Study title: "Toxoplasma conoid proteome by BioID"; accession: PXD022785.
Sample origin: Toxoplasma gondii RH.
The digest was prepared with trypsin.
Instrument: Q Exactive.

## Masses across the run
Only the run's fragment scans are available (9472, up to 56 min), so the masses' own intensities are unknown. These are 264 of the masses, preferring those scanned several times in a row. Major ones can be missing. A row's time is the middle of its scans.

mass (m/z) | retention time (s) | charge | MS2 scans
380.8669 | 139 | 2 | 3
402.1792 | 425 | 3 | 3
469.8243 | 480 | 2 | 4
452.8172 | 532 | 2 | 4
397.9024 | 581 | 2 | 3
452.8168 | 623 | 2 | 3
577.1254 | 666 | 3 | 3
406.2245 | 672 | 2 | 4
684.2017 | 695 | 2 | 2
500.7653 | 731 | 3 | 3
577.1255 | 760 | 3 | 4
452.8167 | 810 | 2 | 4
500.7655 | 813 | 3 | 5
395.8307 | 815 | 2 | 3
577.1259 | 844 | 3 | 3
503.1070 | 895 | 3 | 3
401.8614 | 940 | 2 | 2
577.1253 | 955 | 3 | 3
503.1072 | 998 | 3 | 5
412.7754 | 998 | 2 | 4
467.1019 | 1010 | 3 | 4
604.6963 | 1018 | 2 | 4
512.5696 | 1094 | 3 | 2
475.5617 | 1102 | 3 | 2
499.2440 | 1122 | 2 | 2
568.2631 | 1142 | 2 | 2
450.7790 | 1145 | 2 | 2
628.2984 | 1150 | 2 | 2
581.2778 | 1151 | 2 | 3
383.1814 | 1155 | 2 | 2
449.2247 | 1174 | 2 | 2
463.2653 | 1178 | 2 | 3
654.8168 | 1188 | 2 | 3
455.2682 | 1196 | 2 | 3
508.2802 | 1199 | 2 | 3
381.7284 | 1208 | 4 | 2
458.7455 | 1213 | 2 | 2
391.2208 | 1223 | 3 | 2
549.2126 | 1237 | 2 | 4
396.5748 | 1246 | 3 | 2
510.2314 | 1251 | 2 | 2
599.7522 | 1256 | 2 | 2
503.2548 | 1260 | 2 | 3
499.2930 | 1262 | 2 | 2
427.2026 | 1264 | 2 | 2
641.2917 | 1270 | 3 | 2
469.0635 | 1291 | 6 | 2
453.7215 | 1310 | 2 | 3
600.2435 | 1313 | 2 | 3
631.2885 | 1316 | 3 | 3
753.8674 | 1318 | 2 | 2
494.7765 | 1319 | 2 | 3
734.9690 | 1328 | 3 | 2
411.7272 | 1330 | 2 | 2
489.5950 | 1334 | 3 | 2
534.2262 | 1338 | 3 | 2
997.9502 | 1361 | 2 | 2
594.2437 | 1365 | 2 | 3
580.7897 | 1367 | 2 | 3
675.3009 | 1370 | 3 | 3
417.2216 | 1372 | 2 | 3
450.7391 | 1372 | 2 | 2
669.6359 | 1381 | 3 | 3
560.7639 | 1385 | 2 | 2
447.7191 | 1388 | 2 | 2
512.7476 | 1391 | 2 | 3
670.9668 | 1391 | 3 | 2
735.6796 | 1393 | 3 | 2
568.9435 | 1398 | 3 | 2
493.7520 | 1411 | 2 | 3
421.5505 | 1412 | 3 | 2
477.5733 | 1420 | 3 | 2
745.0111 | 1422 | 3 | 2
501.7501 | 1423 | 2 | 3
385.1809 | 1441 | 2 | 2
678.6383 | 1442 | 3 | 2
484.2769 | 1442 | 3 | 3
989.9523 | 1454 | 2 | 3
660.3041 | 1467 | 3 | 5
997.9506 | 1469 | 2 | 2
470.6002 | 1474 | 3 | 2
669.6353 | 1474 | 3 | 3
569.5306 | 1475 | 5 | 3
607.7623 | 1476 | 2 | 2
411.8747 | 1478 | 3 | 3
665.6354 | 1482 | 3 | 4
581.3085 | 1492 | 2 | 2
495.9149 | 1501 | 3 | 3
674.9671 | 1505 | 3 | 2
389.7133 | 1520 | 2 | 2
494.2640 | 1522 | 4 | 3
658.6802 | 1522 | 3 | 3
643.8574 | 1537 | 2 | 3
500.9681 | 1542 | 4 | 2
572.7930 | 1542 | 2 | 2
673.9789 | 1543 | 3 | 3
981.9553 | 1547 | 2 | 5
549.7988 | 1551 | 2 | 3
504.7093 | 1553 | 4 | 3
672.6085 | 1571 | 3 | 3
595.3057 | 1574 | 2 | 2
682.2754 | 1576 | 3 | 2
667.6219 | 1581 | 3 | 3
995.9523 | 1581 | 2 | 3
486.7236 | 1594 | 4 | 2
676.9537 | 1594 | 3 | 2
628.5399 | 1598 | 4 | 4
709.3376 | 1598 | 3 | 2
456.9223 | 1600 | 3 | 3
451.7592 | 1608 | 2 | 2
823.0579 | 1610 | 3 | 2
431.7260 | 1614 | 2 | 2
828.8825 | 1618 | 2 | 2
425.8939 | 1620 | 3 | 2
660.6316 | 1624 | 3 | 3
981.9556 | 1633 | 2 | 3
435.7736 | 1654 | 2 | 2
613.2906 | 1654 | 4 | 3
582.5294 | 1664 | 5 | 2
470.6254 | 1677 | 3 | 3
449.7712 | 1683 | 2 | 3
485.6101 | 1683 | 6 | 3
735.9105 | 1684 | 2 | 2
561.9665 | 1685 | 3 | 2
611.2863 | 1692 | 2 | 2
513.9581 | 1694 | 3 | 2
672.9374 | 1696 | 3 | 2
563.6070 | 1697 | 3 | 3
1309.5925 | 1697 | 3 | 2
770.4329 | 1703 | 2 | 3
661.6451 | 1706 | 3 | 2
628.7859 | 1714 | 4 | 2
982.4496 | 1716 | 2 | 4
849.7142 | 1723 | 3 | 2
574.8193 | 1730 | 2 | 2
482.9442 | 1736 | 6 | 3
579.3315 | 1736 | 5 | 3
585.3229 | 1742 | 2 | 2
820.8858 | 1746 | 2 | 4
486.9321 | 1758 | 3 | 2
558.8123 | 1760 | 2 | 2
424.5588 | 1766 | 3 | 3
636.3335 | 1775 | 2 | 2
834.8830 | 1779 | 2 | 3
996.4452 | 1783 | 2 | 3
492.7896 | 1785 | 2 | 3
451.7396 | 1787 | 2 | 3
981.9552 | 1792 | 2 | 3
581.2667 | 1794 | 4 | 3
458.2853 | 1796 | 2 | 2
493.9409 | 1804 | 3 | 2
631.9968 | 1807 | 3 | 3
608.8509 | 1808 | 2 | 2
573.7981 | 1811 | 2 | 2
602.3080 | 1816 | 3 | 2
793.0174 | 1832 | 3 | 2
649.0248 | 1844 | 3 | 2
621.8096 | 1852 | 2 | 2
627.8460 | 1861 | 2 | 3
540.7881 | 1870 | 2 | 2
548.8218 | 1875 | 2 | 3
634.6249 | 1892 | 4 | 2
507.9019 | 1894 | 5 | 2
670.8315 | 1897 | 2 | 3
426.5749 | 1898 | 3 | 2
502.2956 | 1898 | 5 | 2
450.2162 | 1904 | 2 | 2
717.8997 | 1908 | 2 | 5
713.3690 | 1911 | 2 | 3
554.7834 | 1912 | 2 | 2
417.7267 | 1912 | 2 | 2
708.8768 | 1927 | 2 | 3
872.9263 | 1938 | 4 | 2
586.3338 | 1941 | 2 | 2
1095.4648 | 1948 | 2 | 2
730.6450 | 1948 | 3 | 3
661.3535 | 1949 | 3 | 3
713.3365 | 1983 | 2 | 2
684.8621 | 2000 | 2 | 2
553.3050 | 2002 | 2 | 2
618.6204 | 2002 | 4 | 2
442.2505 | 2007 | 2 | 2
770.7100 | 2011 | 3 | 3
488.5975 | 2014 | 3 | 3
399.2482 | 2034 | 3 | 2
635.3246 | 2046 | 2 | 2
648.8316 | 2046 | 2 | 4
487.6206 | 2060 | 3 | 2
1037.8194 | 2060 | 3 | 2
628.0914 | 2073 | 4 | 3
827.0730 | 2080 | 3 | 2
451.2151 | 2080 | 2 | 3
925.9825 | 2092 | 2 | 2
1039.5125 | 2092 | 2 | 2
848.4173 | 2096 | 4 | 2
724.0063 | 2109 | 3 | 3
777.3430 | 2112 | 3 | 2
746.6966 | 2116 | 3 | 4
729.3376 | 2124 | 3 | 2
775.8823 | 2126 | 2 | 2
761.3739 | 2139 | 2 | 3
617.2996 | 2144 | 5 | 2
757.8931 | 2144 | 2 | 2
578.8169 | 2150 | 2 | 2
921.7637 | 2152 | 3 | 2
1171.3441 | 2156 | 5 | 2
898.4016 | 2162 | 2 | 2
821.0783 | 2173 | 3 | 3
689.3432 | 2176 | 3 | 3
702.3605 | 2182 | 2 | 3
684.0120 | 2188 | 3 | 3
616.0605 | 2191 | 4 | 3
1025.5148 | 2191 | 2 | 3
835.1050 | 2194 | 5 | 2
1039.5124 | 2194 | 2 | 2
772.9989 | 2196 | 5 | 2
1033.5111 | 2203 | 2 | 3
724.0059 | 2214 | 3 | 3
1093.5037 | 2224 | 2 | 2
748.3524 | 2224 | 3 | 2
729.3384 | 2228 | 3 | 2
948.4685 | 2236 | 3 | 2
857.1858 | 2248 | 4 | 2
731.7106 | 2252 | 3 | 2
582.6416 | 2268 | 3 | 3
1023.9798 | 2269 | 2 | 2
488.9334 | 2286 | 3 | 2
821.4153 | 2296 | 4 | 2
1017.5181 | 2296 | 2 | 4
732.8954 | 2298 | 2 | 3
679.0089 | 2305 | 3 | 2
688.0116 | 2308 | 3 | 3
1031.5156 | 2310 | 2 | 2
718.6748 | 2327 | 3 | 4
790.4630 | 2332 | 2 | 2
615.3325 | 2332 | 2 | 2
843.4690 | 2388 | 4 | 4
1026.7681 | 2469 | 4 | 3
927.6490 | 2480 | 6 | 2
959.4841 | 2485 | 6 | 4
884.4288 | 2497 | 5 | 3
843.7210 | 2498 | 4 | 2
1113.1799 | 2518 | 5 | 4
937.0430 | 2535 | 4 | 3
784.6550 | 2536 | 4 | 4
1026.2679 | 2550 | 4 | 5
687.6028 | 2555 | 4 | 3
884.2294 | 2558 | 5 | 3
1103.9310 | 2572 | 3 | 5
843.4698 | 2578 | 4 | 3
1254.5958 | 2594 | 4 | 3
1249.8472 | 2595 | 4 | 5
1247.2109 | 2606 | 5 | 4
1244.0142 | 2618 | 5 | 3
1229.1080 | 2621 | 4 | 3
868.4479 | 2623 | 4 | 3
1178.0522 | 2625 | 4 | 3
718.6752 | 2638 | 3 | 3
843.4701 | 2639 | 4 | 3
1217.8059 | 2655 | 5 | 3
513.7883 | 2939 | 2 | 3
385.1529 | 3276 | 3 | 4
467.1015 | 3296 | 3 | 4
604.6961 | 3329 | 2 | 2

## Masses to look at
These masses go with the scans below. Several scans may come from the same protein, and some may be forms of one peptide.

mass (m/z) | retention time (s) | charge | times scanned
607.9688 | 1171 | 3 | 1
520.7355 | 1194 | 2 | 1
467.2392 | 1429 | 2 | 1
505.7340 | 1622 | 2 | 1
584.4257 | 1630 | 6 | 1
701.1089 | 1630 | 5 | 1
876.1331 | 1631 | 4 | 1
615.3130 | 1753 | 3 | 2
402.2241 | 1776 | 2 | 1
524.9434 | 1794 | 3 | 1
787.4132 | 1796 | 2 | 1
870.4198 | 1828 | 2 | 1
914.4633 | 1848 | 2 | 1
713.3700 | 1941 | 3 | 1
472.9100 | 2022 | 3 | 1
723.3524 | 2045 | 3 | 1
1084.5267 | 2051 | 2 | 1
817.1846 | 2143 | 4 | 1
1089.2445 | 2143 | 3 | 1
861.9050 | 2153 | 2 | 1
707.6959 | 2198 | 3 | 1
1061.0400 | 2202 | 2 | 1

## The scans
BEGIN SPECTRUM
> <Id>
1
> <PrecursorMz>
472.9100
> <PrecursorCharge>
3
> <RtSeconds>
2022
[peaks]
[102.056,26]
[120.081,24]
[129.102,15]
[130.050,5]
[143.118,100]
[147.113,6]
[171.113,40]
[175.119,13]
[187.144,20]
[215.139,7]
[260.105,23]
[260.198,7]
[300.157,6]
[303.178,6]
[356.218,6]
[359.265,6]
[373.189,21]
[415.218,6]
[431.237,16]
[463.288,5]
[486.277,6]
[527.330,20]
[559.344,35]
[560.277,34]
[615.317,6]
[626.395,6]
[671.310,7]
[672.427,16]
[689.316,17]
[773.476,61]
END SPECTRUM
Suggested sequence: MQLLELEEQQR (confidence 99%)
Source protein: Alveolin domain containing intermediate filament IMC14 (TGRH88_069790, A0A7J6K2R8)
Assigned peaks:
560.28 → y(4)
102.06 → immonium E
260.11 → b(2)
373.19 → b(3)
689.32 → y(5)
431.24 → y(3)
175.12 → y(1)
671.31 → y(5)-H2O
303.18 → y(2)
615.32 → b(5)
486.28 → b(4)
356.22 → int LLE

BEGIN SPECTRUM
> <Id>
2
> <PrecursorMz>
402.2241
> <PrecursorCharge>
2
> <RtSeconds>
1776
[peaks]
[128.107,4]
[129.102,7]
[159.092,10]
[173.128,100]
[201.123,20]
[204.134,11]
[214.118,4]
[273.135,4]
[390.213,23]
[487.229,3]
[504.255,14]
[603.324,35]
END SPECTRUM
Suggested sequence: SLVNWGK (confidence 99%)
Source protein: Alveolin domain containing intermediate filament IMC14 (TGRH88_069790, A0A7J6K2R8)
Assigned peaks:
173.13 → a(2)
603.32 → y(5)
390.21 → y(3)
201.12 → b(2)
504.26 → y(4)
204.13 → y(2)
159.09 → immonium W
129.10 → y(1)-H2O
214.12 → int VN
487.23 → y(4)-NH3

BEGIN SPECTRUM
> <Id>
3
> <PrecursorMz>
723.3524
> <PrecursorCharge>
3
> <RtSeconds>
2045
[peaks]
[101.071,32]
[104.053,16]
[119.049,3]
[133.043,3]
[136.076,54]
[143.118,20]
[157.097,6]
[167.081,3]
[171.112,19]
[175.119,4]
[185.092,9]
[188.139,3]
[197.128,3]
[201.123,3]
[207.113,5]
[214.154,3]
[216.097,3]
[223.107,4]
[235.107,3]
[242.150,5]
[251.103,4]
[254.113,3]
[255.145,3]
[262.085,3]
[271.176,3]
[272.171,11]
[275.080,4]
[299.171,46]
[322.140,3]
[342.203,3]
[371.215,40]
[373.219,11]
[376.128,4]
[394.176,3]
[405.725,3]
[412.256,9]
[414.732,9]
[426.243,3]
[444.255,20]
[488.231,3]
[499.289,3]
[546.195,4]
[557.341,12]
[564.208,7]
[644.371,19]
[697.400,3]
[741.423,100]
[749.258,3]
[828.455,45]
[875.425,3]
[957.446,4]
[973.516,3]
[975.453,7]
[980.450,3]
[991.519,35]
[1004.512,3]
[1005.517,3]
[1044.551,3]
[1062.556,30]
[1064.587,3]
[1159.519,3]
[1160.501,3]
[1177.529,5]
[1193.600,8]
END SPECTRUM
Suggested sequence: GLQISTC[Carbamidomethyl]NTMAYSPSLATPR (confidence 99%)
Source protein: Alveolin domain containing intermediate filament IMC14 (TGRH88_069790, A0A7J6K2R8)
Assigned peaks:
741.42 → y(7)
136.08 → immonium Y
299.17 → b(3)
828.46 → y(8)
371.22 → y(7)++
991.52 → y(9)
101.07 → immonium Q
1062.56 → y(10)
444.26 → y(4)
143.12 → a(2)
644.37 → y(6)
171.11 → b(2)
104.05 → immonium M
557.34 → y(5)
272.17 → y(2)
373.22 → y(3)
412.26 → b(4)
185.09 → int SP
414.73 → y(8)++
1193.60 → y(11)
975.45 → b(9)
157.10 → int SP-CO
1177.53 → b(11)
207.11 → int AY-CO
242.15 → int LQ
223.11 → int YS-CO
957.45 → b(9)-H2O
275.08 → int C[Carbamidomethyl]N
376.13 → int TC[Carbamidomethyl]N
251.10 → int YS
175.12 → y(1)
255.15 → y(2)-NH3
499.29 → b(5)
214.15 → int LQ-CO
167.08 → int SP-H2O
1044.55 → y(10)-H2O
973.52 → y(9)-H2O
235.11 → int AY
201.12 → int IS
133.04 → immonium C(cam)
322.14 → int AYS
1160.50 → b(11)-NH3
426.24 → y(4)-H2O
262.09 → int TC[Carbamidomethyl]
1159.52 → b(11)-H2O
405.73 → y(8)-H2O++
216.10 → int NT
271.18 → a(3)

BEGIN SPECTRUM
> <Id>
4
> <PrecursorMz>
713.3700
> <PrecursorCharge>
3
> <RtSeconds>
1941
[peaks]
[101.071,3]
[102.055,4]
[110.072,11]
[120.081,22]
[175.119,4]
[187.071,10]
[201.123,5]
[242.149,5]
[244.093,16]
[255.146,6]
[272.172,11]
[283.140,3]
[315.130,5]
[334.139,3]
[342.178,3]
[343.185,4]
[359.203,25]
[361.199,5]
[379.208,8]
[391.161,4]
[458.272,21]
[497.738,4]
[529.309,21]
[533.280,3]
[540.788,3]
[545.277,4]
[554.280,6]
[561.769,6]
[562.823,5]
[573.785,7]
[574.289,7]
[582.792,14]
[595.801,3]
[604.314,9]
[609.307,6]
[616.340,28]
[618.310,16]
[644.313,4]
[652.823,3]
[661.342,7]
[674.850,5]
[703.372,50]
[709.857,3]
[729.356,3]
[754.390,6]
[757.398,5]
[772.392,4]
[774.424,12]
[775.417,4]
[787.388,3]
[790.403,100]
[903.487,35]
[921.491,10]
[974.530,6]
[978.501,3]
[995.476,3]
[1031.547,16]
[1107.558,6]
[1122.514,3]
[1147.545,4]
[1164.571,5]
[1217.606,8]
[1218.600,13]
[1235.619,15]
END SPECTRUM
Suggested sequence: QIHPGQLFGEGALSSSAVSPR (confidence 99%)
Source protein: Alveolin domain containing intermediate filament IMC14 (TGRH88_069790, A0A7J6K2R8)
Assigned peaks:
790.40 → y(8)
703.37 → y(7)
903.49 → y(9)
616.34 → y(6)
359.20 → y(3)
120.08 → immonium F
458.27 → y(4)
529.31 → y(5)
618.31 → b(12)++
244.09 → int GEG
1031.55 → y(11)
1235.62 → b(12)
582.79 → b(11)++
774.42 → b(7)
272.17 → y(2)
110.07 → immonium H
187.07 → int GE
921.49 → b(8)
379.21 → b(3)
1217.61 → y(13)
574.29 → b(11)-H2O++ iso1
661.34 → b(6)
573.79 → b(11)-H2O++
974.53 → y(10)
609.31 → y(13)++
554.28 → b(10)++
1107.56 → b(10)
255.15 → y(2)-NH3
1164.57 → b(11)
201.12 → int LS
242.15 → b(2)
315.13 → int GEGA
361.20 → b(3)-H2O
674.85 → b(13)++
757.40 → b(7)-NH3
102.06 → immonium E
391.16 → int FGEG
545.28 → b(10)-H2O++
772.39 → y(8)-H2O
175.12 → y(1)
1147.55 → b(11)-NH3
644.31 → b(6)-NH3
343.19 → y(7)-H2O++
283.14 → int PGQ
342.18 → y(3)-NH3
101.07 → a(1)
709.86 → b(14)-NH3++
334.14 → int FGE
533.28 → b(5)

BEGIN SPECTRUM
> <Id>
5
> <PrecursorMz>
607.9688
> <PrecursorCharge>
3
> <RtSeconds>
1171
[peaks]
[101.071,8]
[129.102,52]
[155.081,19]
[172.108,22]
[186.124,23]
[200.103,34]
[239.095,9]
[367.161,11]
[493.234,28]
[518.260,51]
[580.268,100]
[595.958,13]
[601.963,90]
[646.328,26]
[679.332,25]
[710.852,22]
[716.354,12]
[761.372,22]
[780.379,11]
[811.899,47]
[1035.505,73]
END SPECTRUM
Suggested sequence: QATTEAGKPSATVSGSSSR (confidence 99%)
Source protein: DEAD/DEAH box helicase domain-containing protein (BN1205_093710, B6KA36)
Assigned peaks:
580.27 → y(6)
601.96 → p-H2O+++
1035.51 → y(11)
518.26 → y(11)++
811.90 → y(17)++
200.10 → b(2)
493.23 → y(5)
646.33 → y(14)++
679.33 → y(7)
186.12 → int GK
710.85 → y(15)++
172.11 → a(2)
761.37 → y(16)++
780.38 → y(8)
101.07 → a(1)

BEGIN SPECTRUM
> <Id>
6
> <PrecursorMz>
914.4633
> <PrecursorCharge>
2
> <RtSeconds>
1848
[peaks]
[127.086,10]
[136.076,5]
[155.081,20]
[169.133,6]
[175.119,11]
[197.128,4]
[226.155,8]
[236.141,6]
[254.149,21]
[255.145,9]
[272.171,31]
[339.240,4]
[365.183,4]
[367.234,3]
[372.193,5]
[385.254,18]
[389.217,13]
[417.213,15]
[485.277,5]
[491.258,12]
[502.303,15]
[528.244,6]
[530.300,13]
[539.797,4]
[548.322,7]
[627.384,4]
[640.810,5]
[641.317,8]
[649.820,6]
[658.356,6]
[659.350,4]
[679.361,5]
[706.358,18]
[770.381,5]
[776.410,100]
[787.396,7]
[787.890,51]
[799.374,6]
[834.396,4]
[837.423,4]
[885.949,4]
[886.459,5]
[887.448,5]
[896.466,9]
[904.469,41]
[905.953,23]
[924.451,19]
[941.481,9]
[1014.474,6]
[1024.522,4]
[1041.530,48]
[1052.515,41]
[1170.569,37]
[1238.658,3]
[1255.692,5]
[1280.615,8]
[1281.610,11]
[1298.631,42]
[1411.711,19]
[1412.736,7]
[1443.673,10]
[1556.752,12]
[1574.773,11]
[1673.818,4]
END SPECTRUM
Suggested sequence: GPVYLQEHQPMYLPR (confidence 99%)
Source protein: Alveolin domain containing intermediate filament IMC14 (TGRH88_069790, A0A7J6K2R8)
Assigned peaks:
776.41 → y(6)
787.89 → y(12)++
1041.53 → y(8)
1298.63 → y(10)
1052.52 → b(9)
904.47 → y(7)
1170.57 → y(9)
272.17 → y(2)
905.95 → p-NH3++
254.15 → b(3)
155.08 → b(2)
1411.71 → y(11)
924.45 → b(8)
706.36 → y(11)++
385.25 → y(3)
417.21 → b(4)
502.30 → a(5)
389.22 → a(4)
530.30 → b(5)
1556.75 → b(13)
175.12 → y(1)
1281.61 → y(10)-NH3
1574.77 → y(12)
127.09 → a(2)
1443.67 → b(12)
896.47 → a(8)
255.15 → y(2)-NH3
1280.62 → b(11)
226.16 → a(3)
787.40 → b(7)
548.32 → y(4)
169.13 → int PV-CO
658.36 → b(6)
649.82 → y(10)++
236.14 → b(3)-H2O
679.36 → y(5)
887.45 → y(7)-NH3
136.08 → immonium Y
640.81 → b(11)++
1024.52 → a(9)
197.13 → int PV
885.95 → y(14)++
837.42 → y(13)++

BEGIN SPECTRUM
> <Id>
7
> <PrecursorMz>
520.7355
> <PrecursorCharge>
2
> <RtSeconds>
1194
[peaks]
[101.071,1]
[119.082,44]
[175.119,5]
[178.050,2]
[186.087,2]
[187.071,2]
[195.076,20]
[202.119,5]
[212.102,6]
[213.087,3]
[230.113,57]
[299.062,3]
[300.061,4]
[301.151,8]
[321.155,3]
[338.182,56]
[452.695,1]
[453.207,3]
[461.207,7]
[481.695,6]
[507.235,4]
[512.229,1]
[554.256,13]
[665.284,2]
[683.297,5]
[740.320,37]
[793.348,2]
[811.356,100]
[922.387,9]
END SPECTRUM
Suggested sequence: TQAGETDYR (confidence 99%)
Source protein: Alveolin domain containing intermediate filament IMC14 (TGRH88_069790, A0A7J6K2R8)
Assigned peaks:
811.36 → y(7)
230.11 → b(2)
338.18 → y(2)
740.32 → y(6)
554.26 → y(4)
922.39 → y(8)-NH3
301.15 → b(3)
461.21 → y(8)-H2O++
212.10 → b(2)-H2O
175.12 → y(1)
202.12 → a(2)
683.30 → y(5)
453.21 → y(3)
321.16 → y(2)-NH3
213.09 → b(2)-NH3
187.07 → int GE
793.35 → y(7)-H2O
665.28 → y(5)-H2O
101.07 → immonium Q

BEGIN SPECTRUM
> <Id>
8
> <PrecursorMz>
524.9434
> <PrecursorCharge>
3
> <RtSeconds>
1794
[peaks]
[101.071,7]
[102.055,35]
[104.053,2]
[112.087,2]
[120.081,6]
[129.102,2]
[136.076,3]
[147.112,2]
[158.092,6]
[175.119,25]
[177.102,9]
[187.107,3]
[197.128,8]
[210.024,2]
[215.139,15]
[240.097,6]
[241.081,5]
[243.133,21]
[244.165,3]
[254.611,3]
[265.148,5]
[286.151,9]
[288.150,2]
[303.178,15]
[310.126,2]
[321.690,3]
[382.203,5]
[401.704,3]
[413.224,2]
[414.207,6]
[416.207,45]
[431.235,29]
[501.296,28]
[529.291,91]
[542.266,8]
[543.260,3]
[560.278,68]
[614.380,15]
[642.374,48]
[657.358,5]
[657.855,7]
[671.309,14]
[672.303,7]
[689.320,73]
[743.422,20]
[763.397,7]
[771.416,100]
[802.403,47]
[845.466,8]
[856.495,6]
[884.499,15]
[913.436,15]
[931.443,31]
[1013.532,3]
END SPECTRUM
Relative to scan 1, the neutral mass is about 156.10 Da heavier. The peaks in common include scan 1's y(1), y(2), y(3), y(4) and y(5). Moved by the same mass: that scan's b(2) to 416.21 (b(3) here), b(3) to 529.29 (b(4) here), b(4) to 642.37 (b(5) here), b(5) to 771.42 (b(6) here).
Suggested sequence: RMQLLELEEQQR (confidence 99%)
Source protein: Alveolin domain containing intermediate filament IMC14 (TGRH88_069790, A0A7J6K2R8)
Assigned peaks:
771.42 → b(6)
529.29 → b(4)
689.32 → y(5)
560.28 → y(4)
642.37 → b(5)
802.40 → y(6)
416.21 → b(3)
102.06 → immonium E
931.44 → y(7)
431.24 → y(3)
501.30 → a(4)
175.12 → y(1)
243.13 → int LE
743.42 → a(6)
884.50 → b(7)
215.14 → int LE-CO
303.18 → y(2)
614.38 → a(5)
913.44 → y(7)-H2O
671.31 → y(5)-H2O
286.15 → y(2)-NH3
542.27 → y(4)-H2O
101.07 → immonium Q
158.09 → y(1)-NH3
414.21 → y(3)-NH3
265.15 → b(4)++
401.70 → y(6)++
321.69 → b(5)++
413.22 → y(3)-H2O
288.15 → b(2)
104.05 → immonium M
112.09 → immonium R-NH3

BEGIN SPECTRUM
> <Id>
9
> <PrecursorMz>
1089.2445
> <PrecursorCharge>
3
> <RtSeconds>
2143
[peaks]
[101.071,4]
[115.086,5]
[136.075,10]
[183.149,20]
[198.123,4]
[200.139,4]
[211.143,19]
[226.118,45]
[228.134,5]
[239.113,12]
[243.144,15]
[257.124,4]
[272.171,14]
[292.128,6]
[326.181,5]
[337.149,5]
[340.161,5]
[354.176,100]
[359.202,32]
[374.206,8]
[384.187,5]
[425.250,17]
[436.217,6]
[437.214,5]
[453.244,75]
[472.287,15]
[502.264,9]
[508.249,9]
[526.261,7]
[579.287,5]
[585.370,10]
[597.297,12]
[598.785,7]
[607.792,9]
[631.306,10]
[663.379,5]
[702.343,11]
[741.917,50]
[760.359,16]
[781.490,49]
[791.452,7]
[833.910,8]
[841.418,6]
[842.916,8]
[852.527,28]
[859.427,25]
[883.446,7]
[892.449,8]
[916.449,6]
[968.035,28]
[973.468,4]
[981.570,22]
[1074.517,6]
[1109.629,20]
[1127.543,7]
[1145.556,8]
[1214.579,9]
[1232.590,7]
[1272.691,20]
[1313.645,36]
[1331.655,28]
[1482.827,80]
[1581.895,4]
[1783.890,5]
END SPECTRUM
Suggested sequence: THTSVAYVGGTASVPQQVPIYQEAPVILSPR (confidence 99%)
Source protein: Alveolin domain containing intermediate filament IMC14 (TGRH88_069790, A0A7J6K2R8)
Assigned peaks:
354.18 → int PQQ
1482.83 → y(13)
453.24 → int VPQQ
741.92 → y(13)++
781.49 → y(7)
226.12 → int PQ
1313.65 → b(14)-H2O
359.20 → y(3)
852.53 → y(8)
1331.66 → b(14)
968.04 → y(17)++
859.43 → b(8)
981.57 → y(9)
1272.69 → y(11)
183.15 → int PI-CO
1109.63 → y(10)
211.14 → int PI
760.36 → b(7)
472.29 → y(4)
272.17 → y(2)
239.11 → b(2)
597.30 → b(6)
702.34 → int PIYQEA
585.37 → y(5)
136.08 → immonium Y
631.31 → int PIYQE
502.26 → int PIYQ
1214.58 → b(13)-H2O
607.79 → b(13)-H2O++
508.25 → b(5)-H2O
842.92 → b(17)++
892.45 → b(18)++
833.91 → b(17)-H2O++
374.21 → int PIY
1145.56 → b(12)
1127.54 → b(12)-H2O
883.45 → b(18)-H2O++
1232.59 → b(13)
791.45 → y(14)++
526.26 → b(5)
841.42 → b(8)-H2O
916.45 → b(9)
292.13 → int YQ
1074.52 → b(11)
579.29 → b(6)-H2O
1783.89 → b(18)
340.16 → b(3)
663.38 → int PQQVPI
228.13 → y(4)-NH3++
1581.90 → y(14)
973.47 → b(10)
101.07 → immonium Q
198.12 → int PQ-CO
257.12 → int QQ

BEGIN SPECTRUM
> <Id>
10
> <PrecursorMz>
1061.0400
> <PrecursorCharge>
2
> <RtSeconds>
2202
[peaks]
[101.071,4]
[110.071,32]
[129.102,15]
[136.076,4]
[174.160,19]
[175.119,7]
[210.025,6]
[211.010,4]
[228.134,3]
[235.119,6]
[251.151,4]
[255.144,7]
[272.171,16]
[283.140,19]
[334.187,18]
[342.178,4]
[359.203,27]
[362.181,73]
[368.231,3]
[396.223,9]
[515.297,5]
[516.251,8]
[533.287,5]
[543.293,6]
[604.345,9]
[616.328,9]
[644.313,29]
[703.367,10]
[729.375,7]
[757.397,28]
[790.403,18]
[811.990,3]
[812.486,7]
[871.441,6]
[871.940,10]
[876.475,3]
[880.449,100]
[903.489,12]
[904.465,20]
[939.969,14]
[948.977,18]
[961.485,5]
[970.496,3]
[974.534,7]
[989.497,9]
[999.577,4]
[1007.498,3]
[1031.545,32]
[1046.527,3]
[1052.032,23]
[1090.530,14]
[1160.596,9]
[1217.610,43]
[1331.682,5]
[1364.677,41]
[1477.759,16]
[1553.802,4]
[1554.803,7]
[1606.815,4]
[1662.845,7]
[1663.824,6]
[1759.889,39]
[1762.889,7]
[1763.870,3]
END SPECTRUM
Against scan 4, the neutral mass is about 17.02 Da lighter. The peaks in common include that scan's y(1), y(2), y(3), y(7), y(8), y(9), y(11) and y(13). Moved by the same mass: scan 4's b(3) to 362.18, b(5) to 516.25, b(6) to 644.31, b(7) to 757.40, b(8) to 904.47.
Suggested sequence: [Gln->pyro-Glu]-QIHPGQLFGEGALSSSAVSPR (confidence 99%)
Source protein: Alveolin domain containing intermediate filament IMC14 (TGRH88_069790, A0A7J6K2R8)
Assigned peaks:
880.45 → y(18)++
362.18 → b(3)
1217.61 → y(13)
1364.68 → y(14)
1759.89 → y(18)
110.07 → immonium H
1031.55 → y(11)
644.31 → b(6)
757.40 → b(7)
359.20 → y(3)
1052.03 → p-H2O++
904.47 → b(8)
283.14 → int PGQ
790.40 → y(8)
334.19 → a(3)
948.98 → y(19)++
272.17 → y(2)
1477.76 → y(15)
1090.53 → b(10)
939.97 → y(19)-H2O++
903.49 → y(9)
703.37 → y(7)
871.94 → y(18)-NH3++
396.22 → int PGQL
1160.60 → y(12)
516.25 → b(5)
255.14 → y(2)-NH3
1662.85 → y(17)
175.12 → y(1)
871.44 → y(18)-H2O++
543.29 → int PGQLF
235.12 → int HP
1331.68 → b(13)
961.49 → b(9)
342.18 → y(3)-NH3
101.07 → immonium Q
251.15 → int IH
876.48 → a(8)

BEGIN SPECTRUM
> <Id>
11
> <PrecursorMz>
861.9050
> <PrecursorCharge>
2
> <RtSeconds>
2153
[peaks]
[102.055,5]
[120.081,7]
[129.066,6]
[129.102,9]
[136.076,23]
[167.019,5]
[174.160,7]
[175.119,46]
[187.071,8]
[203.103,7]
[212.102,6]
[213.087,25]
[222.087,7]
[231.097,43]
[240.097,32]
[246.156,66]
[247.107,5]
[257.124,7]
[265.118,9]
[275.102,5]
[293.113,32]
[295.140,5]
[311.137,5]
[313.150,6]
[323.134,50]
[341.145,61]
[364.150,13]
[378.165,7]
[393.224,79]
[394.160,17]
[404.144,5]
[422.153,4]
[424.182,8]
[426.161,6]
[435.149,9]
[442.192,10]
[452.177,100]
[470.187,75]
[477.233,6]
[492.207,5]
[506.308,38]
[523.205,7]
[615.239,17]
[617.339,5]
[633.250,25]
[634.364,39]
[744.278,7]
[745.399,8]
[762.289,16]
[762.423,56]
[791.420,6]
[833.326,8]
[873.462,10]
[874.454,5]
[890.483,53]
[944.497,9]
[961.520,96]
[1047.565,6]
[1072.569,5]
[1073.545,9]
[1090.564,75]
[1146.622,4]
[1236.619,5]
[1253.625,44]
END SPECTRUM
Suggested sequence: [Gln->pyro-Glu]-QQTEYEAQQQLFAR (confidence 99%)
Source protein: Alveolin domain containing intermediate filament IMC14 (TGRH88_069790, A0A7J6K2R8)
Assigned peaks:
452.18 → b(4)-H2O
961.52 → y(8)
393.22 → y(3)
470.19 → b(4)
1090.56 → y(9)
246.16 → y(2)
341.15 → b(3)
762.42 → y(6)
890.48 → y(7)
323.13 → b(3)-H2O
175.12 → y(1)
1253.63 → y(10)
231.10 → int TE
634.36 → y(5)
506.31 → y(4)
293.11 → int EY
240.10 → b(2)
633.25 → b(5)
213.09 → int TE-H2O
136.08 → immonium Y
615.24 → b(5)-H2O
394.16 → int TEY
762.29 → b(6)
364.15 → int YEA
442.19 → a(4)
873.46 → y(7)-NH3
944.50 → y(8)-NH3
1073.55 → y(9)-NH3
265.12 → int EY-CO
745.40 → y(6)-NH3
833.33 → b(7)
120.08 → immonium F
203.10 → int TE-CO
257.12 → int QQ
523.21 → int TEYE
222.09 → b(2)-H2O
744.28 → b(6)-H2O
212.10 → a(2)
313.15 → a(3)
275.10 → int EY-H2O
617.34 → y(5)-NH3
102.06 → immonium E
404.14 → int EYE-H2O
492.21 → int YEAQ
422.15 → int EYE

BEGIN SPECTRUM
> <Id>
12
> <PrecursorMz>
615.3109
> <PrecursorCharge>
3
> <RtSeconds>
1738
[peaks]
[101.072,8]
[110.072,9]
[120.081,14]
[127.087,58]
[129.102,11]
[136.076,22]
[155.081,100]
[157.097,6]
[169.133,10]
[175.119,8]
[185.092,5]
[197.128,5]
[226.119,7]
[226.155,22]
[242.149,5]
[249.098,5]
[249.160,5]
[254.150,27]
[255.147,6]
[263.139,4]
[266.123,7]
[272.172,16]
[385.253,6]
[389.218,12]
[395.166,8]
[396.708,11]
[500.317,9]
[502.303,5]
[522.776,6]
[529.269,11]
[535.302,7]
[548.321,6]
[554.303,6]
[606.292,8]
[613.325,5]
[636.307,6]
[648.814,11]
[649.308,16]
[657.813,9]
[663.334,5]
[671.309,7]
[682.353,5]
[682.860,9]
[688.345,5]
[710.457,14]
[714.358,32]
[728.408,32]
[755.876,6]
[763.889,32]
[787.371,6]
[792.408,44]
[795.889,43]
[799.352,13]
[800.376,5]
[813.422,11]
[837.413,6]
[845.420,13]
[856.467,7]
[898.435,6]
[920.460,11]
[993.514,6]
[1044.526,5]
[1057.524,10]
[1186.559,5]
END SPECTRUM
Against scan 6, the neutral mass is about 16.00 Da heavier. Recurring here: that scan's b(2), b(3), y(1), y(2), y(3) and y(4). Shifted by that mass, divided by the ion's charge: that scan's b(11)++ to 648.81, y(6) to 792.41, y(7) to 920.46, y(8) to 1057.52, y(9) to 1186.56.
Suggested sequence: GPVYLQEHQPM[Oxidation]YLPR (confidence 99%)
Source protein: Alveolin domain containing intermediate filament IMC14 (TGRH88_069790, A0A7J6K2R8)
Assigned peaks:
155.08 → b(2)
127.09 → a(2)
792.41 → y(6)
795.89 → y(12)++
714.36 → y(11)++
728.41 → y(6)-CH4SO
763.89 → y(12)-CH4SO++
254.15 → b(3)
226.16 → a(3)
136.08 → immonium Y
649.31 → y(10)-NH3++
272.17 → y(2)
845.42 → y(13)++
813.42 → y(13)-CH4SO++
529.27 → y(8)++
920.46 → y(7)
396.71 → y(6)++
648.81 → b(11)++
169.13 → int PV-CO
1057.52 → y(8)
110.07 → immonium H
657.81 → y(10)++
175.12 → y(1)
101.07 → immonium Q
395.17 → int QEH
856.47 → y(7)-CH4SO
226.12 → int QP
266.12 → int HQ
548.32 → y(4)
787.37 → y(12)-NH3++
255.15 → y(2)-NH3
385.25 → y(3)
242.15 → int LQ
1186.56 → y(9)
197.13 → int PV
263.14 → int VY

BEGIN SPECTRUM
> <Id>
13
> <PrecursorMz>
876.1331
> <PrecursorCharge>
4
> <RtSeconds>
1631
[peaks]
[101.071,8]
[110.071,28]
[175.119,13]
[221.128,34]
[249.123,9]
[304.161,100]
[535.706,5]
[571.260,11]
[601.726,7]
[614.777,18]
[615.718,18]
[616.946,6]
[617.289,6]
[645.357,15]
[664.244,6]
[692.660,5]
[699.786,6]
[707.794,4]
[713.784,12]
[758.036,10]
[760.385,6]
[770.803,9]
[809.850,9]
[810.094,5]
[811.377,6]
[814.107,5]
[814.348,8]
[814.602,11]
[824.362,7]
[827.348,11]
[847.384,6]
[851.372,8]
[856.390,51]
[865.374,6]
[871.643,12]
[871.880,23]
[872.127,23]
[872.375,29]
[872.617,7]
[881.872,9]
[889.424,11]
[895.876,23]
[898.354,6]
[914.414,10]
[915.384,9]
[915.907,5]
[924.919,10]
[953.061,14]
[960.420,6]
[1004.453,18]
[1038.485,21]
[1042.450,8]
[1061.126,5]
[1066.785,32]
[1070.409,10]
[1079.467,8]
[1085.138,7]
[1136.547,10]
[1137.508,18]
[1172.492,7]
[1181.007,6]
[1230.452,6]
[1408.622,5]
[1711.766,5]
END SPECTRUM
Suggested sequence: TFQC[Carbamidomethyl]SHHGDC[Carbamidomethyl]PVGGLHPTVGESHDEDLLDER (confidence 99%)
Source protein: Alveolin domain containing intermediate filament IMC14 (TGRH88_069790, A0A7J6K2R8)
Assigned peaks:
304.16 → y(2)
856.39 → y(15)++
221.13 → a(2)
1066.79 → b(29)+++
872.38 → p-NH3++++ iso2
110.07 → immonium H
895.88 → b(16)++
872.13 → p-NH3++++ iso1
871.88 → p-NH3++++
1038.49 → y(19)++
615.72 → b(10)++
614.78 → y(10)++
1004.45 → y(8)
1137.51 → b(21)++
645.36 → y(5)
953.06 → b(26)+++
175.12 → y(1)
713.78 → b(12)++
871.64 → p-H2O++++
571.26 → y(9)++
889.42 → y(7)
827.35 → b(15)++
914.41 → y(25)+++
1136.55 → y(21)++
758.04 → y(21)+++
1070.41 → b(9)
924.92 → y(16)++
770.80 → b(14)++
249.12 → b(2)
1042.45 → y(28)+++
101.07 → immonium Q
1172.49 → b(22)-NH3++
1085.14 → y(29)+++
811.38 → y(22)+++
760.39 → y(6)
898.35 → b(7)
1181.01 → b(22)++
664.24 → b(11)++
1230.45 → b(10)
847.38 → y(15)-H2O++
616.95 → y(16)+++
692.66 → y(19)+++
535.71 → b(9)++
1711.77 → y(15)
814.11 → y(29)++++
915.91 → y(16)-H2O++

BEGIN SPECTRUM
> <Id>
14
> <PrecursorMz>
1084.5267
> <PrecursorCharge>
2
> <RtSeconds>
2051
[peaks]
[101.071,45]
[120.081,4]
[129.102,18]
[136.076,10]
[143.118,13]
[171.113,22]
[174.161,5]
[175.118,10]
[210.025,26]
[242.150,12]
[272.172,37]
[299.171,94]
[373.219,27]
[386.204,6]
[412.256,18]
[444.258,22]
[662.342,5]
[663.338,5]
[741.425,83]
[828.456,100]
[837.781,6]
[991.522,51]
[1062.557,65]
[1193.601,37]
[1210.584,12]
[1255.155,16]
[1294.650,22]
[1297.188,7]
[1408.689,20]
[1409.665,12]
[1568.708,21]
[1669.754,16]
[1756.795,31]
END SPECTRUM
Same neutral mass as scan 3, at another charge and at about the same time. Recurring here: that scan's y(2), y(3), y(4), y(7), y(8), y(9), y(10) and y(11).
Suggested sequence: GLQISTC[Carbamidomethyl]NTMAYSPSLATPR (confidence 99%)
Source protein: Alveolin domain containing intermediate filament IMC14 (TGRH88_069790, A0A7J6K2R8)
Assigned peaks:
828.46 → y(8)
299.17 → b(3)
741.43 → y(7)
1062.56 → y(10)
991.52 → y(9)
101.07 → immonium Q
1193.60 → y(11)
272.17 → y(2)
1756.80 → y(16)
373.22 → y(3)
444.26 → y(4)
1294.65 → y(12)
171.11 → b(2)
1568.71 → y(14)
1408.69 → y(13)
412.26 → b(4)
1669.75 → y(15)
143.12 → a(2)
242.15 → int LQ
136.08 → immonium Y
175.12 → y(1)

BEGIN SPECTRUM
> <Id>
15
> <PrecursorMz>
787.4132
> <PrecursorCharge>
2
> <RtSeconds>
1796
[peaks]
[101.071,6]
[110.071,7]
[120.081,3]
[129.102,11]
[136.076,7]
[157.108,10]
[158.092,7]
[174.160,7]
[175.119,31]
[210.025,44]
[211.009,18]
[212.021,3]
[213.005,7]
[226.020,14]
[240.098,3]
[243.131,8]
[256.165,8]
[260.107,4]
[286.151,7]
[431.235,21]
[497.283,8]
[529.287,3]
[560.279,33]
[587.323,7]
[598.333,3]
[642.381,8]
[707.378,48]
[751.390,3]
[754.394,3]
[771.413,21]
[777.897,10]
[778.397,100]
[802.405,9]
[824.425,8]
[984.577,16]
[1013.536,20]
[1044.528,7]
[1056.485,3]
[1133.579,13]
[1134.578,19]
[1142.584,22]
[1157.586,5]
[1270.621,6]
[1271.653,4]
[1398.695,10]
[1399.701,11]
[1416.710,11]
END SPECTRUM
Suggested sequence: RMQLLELEEQQR at M+1 (confidence 99%)
Source protein: Alveolin domain containing intermediate filament IMC14 (TGRH88_069790, A0A7J6K2R8)
Assigned peaks:
778.40 → p-NH3++
560.28 → y(4)
175.12 → y(1)
1142.58 → b(9)
771.41 → b(6)
431.24 → y(3)
1013.54 → b(8)
1416.71 → y(11)
1399.70 → y(11)-NH3
157.11 → y(1)-H2O
1398.70 → b(11)
777.90 → p-H2O++
802.41 → y(6)
243.13 → int LE
642.38 → b(5)
286.15 → y(2)-NH3
1044.53 → y(8)
158.09 → y(1)-NH3
101.07 → immonium Q
1270.62 → b(10)
260.11 → int MQ
754.39 → b(6)-NH3
529.29 → b(4)

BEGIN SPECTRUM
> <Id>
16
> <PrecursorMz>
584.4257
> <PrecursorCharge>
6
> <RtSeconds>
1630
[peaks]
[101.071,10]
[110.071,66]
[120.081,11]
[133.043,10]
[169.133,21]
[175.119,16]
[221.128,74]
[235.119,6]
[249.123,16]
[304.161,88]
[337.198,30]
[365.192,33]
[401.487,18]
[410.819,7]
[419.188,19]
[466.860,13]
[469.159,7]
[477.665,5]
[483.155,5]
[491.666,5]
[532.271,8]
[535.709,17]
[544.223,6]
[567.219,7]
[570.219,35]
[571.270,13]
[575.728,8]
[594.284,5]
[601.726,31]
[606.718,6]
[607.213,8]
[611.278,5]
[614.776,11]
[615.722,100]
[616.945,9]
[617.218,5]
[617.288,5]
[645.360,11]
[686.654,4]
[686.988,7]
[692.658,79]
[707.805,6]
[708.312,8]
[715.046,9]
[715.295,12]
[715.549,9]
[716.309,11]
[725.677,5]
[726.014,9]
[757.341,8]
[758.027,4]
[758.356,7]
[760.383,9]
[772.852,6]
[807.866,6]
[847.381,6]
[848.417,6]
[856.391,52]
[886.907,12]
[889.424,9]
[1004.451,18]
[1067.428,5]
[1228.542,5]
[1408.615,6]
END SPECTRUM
Same neutral mass as scan 13, at another charge and at about the same time. Recurring here: that scan's y(6), y(7), y(8), y(10)++, y(15)++, y(16)+++, y(19)+++ and y(21)+++.
Suggested sequence: TFQC[Carbamidomethyl]SHHGDC[Carbamidomethyl]PVGGLHPTVGESHDEDLLDER (confidence 99%)
Source protein: Alveolin domain containing intermediate filament IMC14 (TGRH88_069790, A0A7J6K2R8)
Assigned peaks:
615.72 → b(10)++
304.16 → y(2)
692.66 → y(19)+++
221.13 → a(2)
110.07 → immonium H
856.39 → y(15)++
365.19 → int GGLH
419.19 → y(3)
1004.45 → y(8)
535.71 → b(9)++
249.12 → b(2)
175.12 → y(1)
571.27 → int PTVGES
645.36 → y(5)
614.78 → y(10)++
120.08 → immonium F
101.07 → immonium Q
133.04 → immonium C(cam)
726.01 → y(20)+++ iso1
889.42 → y(7)
760.38 → y(6)
616.95 → y(16)+++
607.21 → b(5)-NH3
757.34 → y(13)++
532.27 → y(4)
708.31 → y(12)++ iso1
410.82 → b(10)+++
758.36 → y(21)+++ iso1
807.87 → y(14)++
847.38 → y(15)-H2O++
235.12 → int HP
707.81 → y(12)++
606.72 → b(10)-H2O++
725.68 → y(20)+++
1228.54 → y(10)
758.03 → y(21)+++

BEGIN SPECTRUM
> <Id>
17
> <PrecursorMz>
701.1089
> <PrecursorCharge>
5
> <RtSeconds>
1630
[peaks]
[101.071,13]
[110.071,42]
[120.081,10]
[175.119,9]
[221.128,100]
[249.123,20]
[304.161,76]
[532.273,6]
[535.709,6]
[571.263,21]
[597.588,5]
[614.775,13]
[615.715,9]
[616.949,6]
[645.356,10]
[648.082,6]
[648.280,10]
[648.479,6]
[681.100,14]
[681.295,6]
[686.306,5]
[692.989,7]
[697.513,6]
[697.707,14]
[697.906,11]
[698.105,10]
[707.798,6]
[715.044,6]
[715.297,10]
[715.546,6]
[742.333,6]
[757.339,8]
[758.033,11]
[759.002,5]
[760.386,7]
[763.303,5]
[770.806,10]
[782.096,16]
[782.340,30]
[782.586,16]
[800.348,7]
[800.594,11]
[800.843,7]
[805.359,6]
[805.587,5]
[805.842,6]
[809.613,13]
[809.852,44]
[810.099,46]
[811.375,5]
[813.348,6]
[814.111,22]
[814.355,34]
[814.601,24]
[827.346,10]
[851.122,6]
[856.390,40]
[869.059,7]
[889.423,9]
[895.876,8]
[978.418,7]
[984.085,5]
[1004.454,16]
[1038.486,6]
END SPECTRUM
Same neutral mass as scan 16, at another charge and at about the same time. The peaks in common include scan 16's y(6), y(7), y(8), y(10)++, y(13)++, y(15)++, y(16)+++ and y(21)+++.
Suggested sequence: TFQC[Carbamidomethyl]SHHGDC[Carbamidomethyl]PVGGLHPTVGESHDEDLLDER (confidence 99%)
Source protein: Alveolin domain containing intermediate filament IMC14 (TGRH88_069790, A0A7J6K2R8)
Assigned peaks:
221.13 → a(2)
304.16 → y(2)
110.07 → immonium H
856.39 → y(15)++
571.26 → y(9)++
249.12 → b(2)
1004.45 → y(8)
697.71 → p-NH3^5
614.78 → y(10)++
101.07 → immonium Q
758.03 → y(21)+++
697.91 → p-NH3^5 iso1
645.36 → y(5)
827.35 → b(15)++
120.08 → immonium F
698.11 → p-NH3^5 iso2
770.81 → b(14)++
175.12 → y(1)
889.42 → y(7)
757.34 → y(13)++
895.88 → b(16)++
760.39 → y(6)
535.71 → b(9)++
697.51 → p-H2O^5
616.95 → y(16)+++
532.27 → y(4)
1038.49 → y(19)++
597.59 → b(16)+++
811.38 → y(22)+++

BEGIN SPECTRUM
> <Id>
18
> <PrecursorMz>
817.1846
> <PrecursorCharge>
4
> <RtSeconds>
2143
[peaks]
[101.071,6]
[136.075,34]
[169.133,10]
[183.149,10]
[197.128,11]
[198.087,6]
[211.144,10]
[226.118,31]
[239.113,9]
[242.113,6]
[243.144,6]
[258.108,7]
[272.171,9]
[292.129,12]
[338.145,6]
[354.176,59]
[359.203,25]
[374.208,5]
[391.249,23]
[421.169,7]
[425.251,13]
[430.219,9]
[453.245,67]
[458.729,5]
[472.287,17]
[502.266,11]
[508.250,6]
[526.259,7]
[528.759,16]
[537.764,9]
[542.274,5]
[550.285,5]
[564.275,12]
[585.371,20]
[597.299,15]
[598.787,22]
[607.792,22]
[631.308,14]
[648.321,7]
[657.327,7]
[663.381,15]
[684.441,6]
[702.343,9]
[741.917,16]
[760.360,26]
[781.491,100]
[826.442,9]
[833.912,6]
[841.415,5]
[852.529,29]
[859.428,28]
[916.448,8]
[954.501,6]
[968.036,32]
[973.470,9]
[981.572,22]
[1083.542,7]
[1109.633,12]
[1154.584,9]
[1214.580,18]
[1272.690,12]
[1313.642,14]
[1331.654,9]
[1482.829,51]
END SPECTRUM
Same neutral mass as scan 9, at another charge and at about the same time. The peaks in common include scan 9's y(7), y(8), y(9), y(10), y(11), y(13), y(13)++ and y(17)++.
Suggested sequence: THTSVAYVGGTASVPQQVPIYQEAPVILSPR (confidence 99%)
Source protein: Alveolin domain containing intermediate filament IMC14 (TGRH88_069790, A0A7J6K2R8)
Assigned peaks:
781.49 → y(7)
453.25 → int VPQQ
354.18 → int PQQ
1482.83 → y(13)
136.08 → immonium Y
968.04 → y(17)++
226.12 → int PQ
852.53 → y(8)
859.43 → b(8)
760.36 → b(7)
359.20 → y(3)
391.25 → y(7)++
607.79 → b(13)-H2O++
981.57 → y(9)
585.37 → y(5)
1214.58 → b(13)-H2O
472.29 → y(4)
741.92 → y(13)++
528.76 → b(11)-H2O++
663.38 → int PQQVPI
597.30 → b(6)
631.31 → int PIYQE
1313.64 → b(14)-H2O
1109.63 → y(10)
564.28 → b(12)-H2O++
1272.69 → y(11)
292.13 → int YQ
197.13 → int VP
502.27 → int PIYQ
211.14 → int PI
169.13 → int VP-CO
183.15 → int PI-CO
702.34 → int PIYQEA
537.76 → b(11)++
239.11 → b(2)
430.22 → b(8)++
272.17 → y(2)
1331.65 → b(14)
973.47 → b(10)
916.45 → b(9)
421.17 → int YQE
657.33 → b(14)-H2O++
526.26 → b(5)
258.11 → int QE
508.25 → b(5)-H2O
684.44 → y(6)
833.91 → b(17)-H2O++
101.07 → immonium Q
841.42 → b(8)-H2O
374.21 → int PIY
458.73 → b(9)++

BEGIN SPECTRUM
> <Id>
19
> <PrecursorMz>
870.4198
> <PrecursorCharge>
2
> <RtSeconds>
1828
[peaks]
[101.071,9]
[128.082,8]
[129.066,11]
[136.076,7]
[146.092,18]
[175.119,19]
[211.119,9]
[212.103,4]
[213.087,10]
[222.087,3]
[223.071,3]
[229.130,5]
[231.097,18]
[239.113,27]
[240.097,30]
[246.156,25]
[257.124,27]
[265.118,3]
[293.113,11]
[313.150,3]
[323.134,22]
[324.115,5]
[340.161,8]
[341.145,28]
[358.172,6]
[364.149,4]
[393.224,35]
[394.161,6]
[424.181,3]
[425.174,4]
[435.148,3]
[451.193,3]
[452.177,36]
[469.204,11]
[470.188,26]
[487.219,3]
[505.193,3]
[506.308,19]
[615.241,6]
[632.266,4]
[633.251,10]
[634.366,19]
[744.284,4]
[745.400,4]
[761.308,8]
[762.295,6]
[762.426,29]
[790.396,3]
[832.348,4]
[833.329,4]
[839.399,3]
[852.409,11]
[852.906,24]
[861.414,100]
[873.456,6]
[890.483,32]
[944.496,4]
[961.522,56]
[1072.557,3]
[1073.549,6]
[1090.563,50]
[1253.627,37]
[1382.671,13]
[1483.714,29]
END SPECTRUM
Compared with scan 11, this peptide measures about 17.03 Da heavier. Shared peaks include that scan's y(3), y(4), y(5), y(6), y(7), y(8), y(9) and y(10). Shifted by that mass: scan 11's b(2) to 257.12, b(3) to 358.17, b(4) to 487.22.
Suggested sequence: QQTEYEAQQQLFAR (confidence 99%)
Source protein: Alveolin domain containing intermediate filament IMC14 (TGRH88_069790, A0A7J6K2R8)
Assigned peaks:
861.41 → p-H2O++
961.52 → y(8)
1090.56 → y(9)
1253.63 → y(10)
393.22 → y(3)
890.48 → y(7)
240.10 → b(2)-NH3
1483.71 → y(12)
762.43 → y(6)
341.15 → b(3)-NH3
239.11 → b(2)-H2O
257.12 → b(2)
470.19 → b(4)-NH3
246.16 → y(2)
506.31 → y(4)
175.12 → y(1)
634.37 → y(5)
231.10 → int TE
1382.67 → y(11)
469.20 → b(4)-H2O
293.11 → int EY
213.09 → int TE-H2O
633.25 → b(5)-NH3
101.07 → a(1)
340.16 → b(3)-H2O
761.31 → b(6)-H2O
136.08 → immonium Y
762.30 → b(6)-NH3
358.17 → b(3)
394.16 → int TEY
873.46 → y(7)-NH3
229.13 → a(2)
632.27 → b(5)-H2O
944.50 → y(8)-NH3
745.40 → y(6)-NH3
364.15 → int YEA
833.33 → b(7)-NH3
832.35 → b(7)-H2O
1072.56 → y(9)-H2O
487.22 → b(4)
265.12 → int EY-CO

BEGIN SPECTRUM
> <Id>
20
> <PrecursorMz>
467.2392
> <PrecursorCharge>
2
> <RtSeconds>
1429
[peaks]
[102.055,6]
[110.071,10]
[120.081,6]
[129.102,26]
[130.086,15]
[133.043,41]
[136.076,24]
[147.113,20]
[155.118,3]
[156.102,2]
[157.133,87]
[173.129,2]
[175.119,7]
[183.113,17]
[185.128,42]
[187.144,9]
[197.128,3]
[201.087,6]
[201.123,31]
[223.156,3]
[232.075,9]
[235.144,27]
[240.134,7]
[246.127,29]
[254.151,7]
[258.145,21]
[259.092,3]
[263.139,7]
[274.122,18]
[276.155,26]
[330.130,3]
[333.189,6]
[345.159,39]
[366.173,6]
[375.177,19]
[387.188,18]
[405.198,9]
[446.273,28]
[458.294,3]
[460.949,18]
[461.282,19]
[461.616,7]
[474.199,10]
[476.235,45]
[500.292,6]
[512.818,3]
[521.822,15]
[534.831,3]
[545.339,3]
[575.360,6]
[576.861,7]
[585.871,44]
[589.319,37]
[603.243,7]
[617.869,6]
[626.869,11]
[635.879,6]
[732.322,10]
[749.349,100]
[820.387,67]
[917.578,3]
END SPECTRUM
Suggested sequence: LAC[Carbamidomethyl]LAEEK (confidence 99%)
Source protein: Alveolin domain containing intermediate filament IMC14 (TGRH88_069790, A0A7J6K2R8)
Assigned peaks:
749.35 → y(6)
157.13 → a(2)
820.39 → y(7)
476.24 → y(4)
185.13 → b(2)
133.04 → immonium C(cam)
345.16 → b(3)
589.32 → y(5)
246.13 → int C[Carbamidomethyl]L-CO
129.10 → y(1)-H2O
276.16 → y(2)
258.15 → y(2)-H2O
147.11 → y(1)
375.18 → y(6)++
274.12 → int C[Carbamidomethyl]L
387.19 → y(3)-H2O
130.09 → y(1)-NH3
474.20 → int C[Carbamidomethyl]LAE
732.32 → y(6)-NH3
405.20 → y(3)
232.08 → int AC[Carbamidomethyl]
201.09 → int AE
102.06 → immonium E
366.17 → y(6)-H2O++
330.13 → int AEE
259.09 → int EE

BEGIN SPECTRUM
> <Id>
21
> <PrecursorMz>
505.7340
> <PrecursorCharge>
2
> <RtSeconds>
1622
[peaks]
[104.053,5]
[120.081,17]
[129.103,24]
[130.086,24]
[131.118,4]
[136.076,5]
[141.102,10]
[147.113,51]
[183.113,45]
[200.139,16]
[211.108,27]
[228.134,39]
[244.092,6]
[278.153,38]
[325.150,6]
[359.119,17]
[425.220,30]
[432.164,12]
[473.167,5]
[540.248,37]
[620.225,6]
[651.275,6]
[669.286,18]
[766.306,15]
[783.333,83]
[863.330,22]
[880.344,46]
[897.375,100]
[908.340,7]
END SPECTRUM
Suggested sequence: LNNEDFMK (confidence 99%)
Source protein: Alveolin domain containing intermediate filament IMC14 (TGRH88_069790, A0A7J6K2R8)
Assigned peaks:
897.38 → y(7)
783.33 → y(6)
147.11 → y(1)
880.34 → y(7)-NH3
228.13 → b(2)
278.15 → y(2)
540.25 → y(4)
425.22 → y(3)
211.11 → b(2)-NH3
129.10 → y(1)-H2O
130.09 → y(1)-NH3
669.29 → y(5)
120.08 → immonium F
359.12 → int NED
200.14 → a(2)
766.31 → y(6)-NH3
325.15 → b(3)-NH3
244.09 → int NE
651.28 → y(5)-H2O
104.05 → immonium M

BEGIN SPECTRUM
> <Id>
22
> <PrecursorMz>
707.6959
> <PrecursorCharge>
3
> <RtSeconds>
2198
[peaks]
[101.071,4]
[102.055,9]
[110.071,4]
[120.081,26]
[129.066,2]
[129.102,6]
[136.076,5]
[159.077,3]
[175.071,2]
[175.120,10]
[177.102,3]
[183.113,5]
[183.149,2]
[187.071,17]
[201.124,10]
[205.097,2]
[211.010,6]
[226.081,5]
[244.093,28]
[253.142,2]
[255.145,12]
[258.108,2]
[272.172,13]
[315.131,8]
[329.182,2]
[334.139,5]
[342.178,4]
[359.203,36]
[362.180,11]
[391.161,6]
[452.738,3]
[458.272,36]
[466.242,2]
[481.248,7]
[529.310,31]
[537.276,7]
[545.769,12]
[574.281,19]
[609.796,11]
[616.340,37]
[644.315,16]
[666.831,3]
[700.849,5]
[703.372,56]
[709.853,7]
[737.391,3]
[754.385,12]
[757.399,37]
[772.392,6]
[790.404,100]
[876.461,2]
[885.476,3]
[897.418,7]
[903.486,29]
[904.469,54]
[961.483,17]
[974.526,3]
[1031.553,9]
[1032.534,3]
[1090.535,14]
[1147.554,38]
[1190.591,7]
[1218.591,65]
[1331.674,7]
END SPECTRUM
The same neutral mass as scan 10, in a different charge state and at about the same time. The peaks in common include scan 10's b(13), y(1), y(2), y(3), y(7), y(8), y(9) and y(11).
Suggested sequence: [Gln->pyro-Glu]-QIHPGQLFGEGALSSSAVSPR (confidence 99%)
Source protein: Alveolin domain containing intermediate filament IMC14 (TGRH88_069790, A0A7J6K2R8)
Assigned peaks:
790.40 → y(8)
1218.59 → b(12)
703.37 → y(7)
904.47 → b(8)
1147.55 → b(11)
616.34 → y(6)
757.40 → b(7)
458.27 → y(4)
359.20 → y(3)
529.31 → y(5)
903.49 → y(9)
244.09 → int GEG
120.08 → immonium F
574.28 → b(11)++
187.07 → int GE
961.48 → b(9)
644.32 → b(6)
1090.54 → b(10)
272.17 → y(2)
255.15 → y(2)-NH3
545.77 → b(10)++
362.18 → b(3)
609.80 → b(12)++
175.12 → y(1)
201.12 → int LS
102.06 → immonium E
1031.55 → y(11)
315.13 → int GEGA
709.85 → b(14)++
1190.59 → a(12)
481.25 → b(9)++
1331.67 → b(13)
772.39 → y(8)-H2O
391.16 → int FGEG
183.11 → int LS-H2O
334.14 → int FGE
226.08 → int GEG-H2O
700.85 → b(14)-H2O++
110.07 → immonium H
101.07 → immonium Q
342.18 → y(3)-NH3
452.74 → b(8)++
974.53 → y(10)
885.48 → y(9)-H2O
159.08 → int SA
177.10 → int FG-CO
205.10 → int FG
258.11 → int EGA
129.07 → int GA
329.18 → int GALS
175.07 → int SS

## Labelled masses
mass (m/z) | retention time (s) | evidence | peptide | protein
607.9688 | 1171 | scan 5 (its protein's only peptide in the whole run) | QATTEAGKPSATVSGSSSR | DEAD/DEAH box helicase domain-containing protein (B6KA36) (rests on one peptide)
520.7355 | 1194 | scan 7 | TQAGETDYR | Alveolin domain containing intermediate filament IMC14 (A0A7J6K2R8)
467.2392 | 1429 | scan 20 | LAC[Carbamidomethyl]LAEEK | Alveolin domain containing intermediate filament IMC14 (A0A7J6K2R8)
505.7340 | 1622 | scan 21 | LNNEDFMK | Alveolin domain containing intermediate filament IMC14 (A0A7J6K2R8)
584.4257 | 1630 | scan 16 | TFQC[Carbamidomethyl]SHHGDC[Carbamidomethyl]PVGGLHPTVGESHDEDLLDER | Alveolin domain containing intermediate filament IMC14 (A0A7J6K2R8)
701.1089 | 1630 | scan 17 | TFQC[Carbamidomethyl]SHHGDC[Carbamidomethyl]PVGGLHPTVGESHDEDLLDER | Alveolin domain containing intermediate filament IMC14 (A0A7J6K2R8)
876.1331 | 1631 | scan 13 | TFQC[Carbamidomethyl]SHHGDC[Carbamidomethyl]PVGGLHPTVGESHDEDLLDER | Alveolin domain containing intermediate filament IMC14 (A0A7J6K2R8)
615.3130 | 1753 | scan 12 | GPVYLQEHQPM[Oxidation]YLPR | Alveolin domain containing intermediate filament IMC14 (A0A7J6K2R8)
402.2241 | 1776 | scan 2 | SLVNWGK | Alveolin domain containing intermediate filament IMC14 (A0A7J6K2R8)
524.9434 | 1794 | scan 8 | RMQLLELEEQQR | Alveolin domain containing intermediate filament IMC14 (A0A7J6K2R8)
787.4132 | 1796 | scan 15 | RMQLLELEEQQR at M+1 | Alveolin domain containing intermediate filament IMC14 (A0A7J6K2R8)
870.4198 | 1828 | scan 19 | QQTEYEAQQQLFAR | Alveolin domain containing intermediate filament IMC14 (A0A7J6K2R8)
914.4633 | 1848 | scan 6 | GPVYLQEHQPMYLPR | Alveolin domain containing intermediate filament IMC14 (A0A7J6K2R8)
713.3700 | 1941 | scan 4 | QIHPGQLFGEGALSSSAVSPR | Alveolin domain containing intermediate filament IMC14 (A0A7J6K2R8)
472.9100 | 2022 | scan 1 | MQLLELEEQQR | Alveolin domain containing intermediate filament IMC14 (A0A7J6K2R8)
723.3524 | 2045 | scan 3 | GLQISTC[Carbamidomethyl]NTMAYSPSLATPR | Alveolin domain containing intermediate filament IMC14 (A0A7J6K2R8)
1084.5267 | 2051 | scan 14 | GLQISTC[Carbamidomethyl]NTMAYSPSLATPR | Alveolin domain containing intermediate filament IMC14 (A0A7J6K2R8)
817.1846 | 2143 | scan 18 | THTSVAYVGGTASVPQQVPIYQEAPVILSPR | Alveolin domain containing intermediate filament IMC14 (A0A7J6K2R8)
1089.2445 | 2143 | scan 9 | THTSVAYVGGTASVPQQVPIYQEAPVILSPR | Alveolin domain containing intermediate filament IMC14 (A0A7J6K2R8)
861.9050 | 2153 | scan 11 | [Gln->pyro-Glu]-QQTEYEAQQQLFAR | Alveolin domain containing intermediate filament IMC14 (A0A7J6K2R8)
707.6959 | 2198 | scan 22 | [Gln->pyro-Glu]-QIHPGQLFGEGALSSSAVSPR | Alveolin domain containing intermediate filament IMC14 (A0A7J6K2R8)
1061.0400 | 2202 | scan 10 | [Gln->pyro-Glu]-QIHPGQLFGEGALSSSAVSPR | Alveolin domain containing intermediate filament IMC14 (A0A7J6K2R8)

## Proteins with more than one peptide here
- Scans 1, 2, 3, 4, 6, 7, 8, 9, 10, 11, 12, 13, 14, 15, 16, 17, 18, 19, 20, 21 and 22: 12 peptides of Alveolin domain containing intermediate filament IMC14 (TGRH88_069790, A0A7J6K2R8). These scans cover residues 447-467, 502-521, 530-543, 574-581, 585-644, 651-696 and 725-731 of its 733 residues.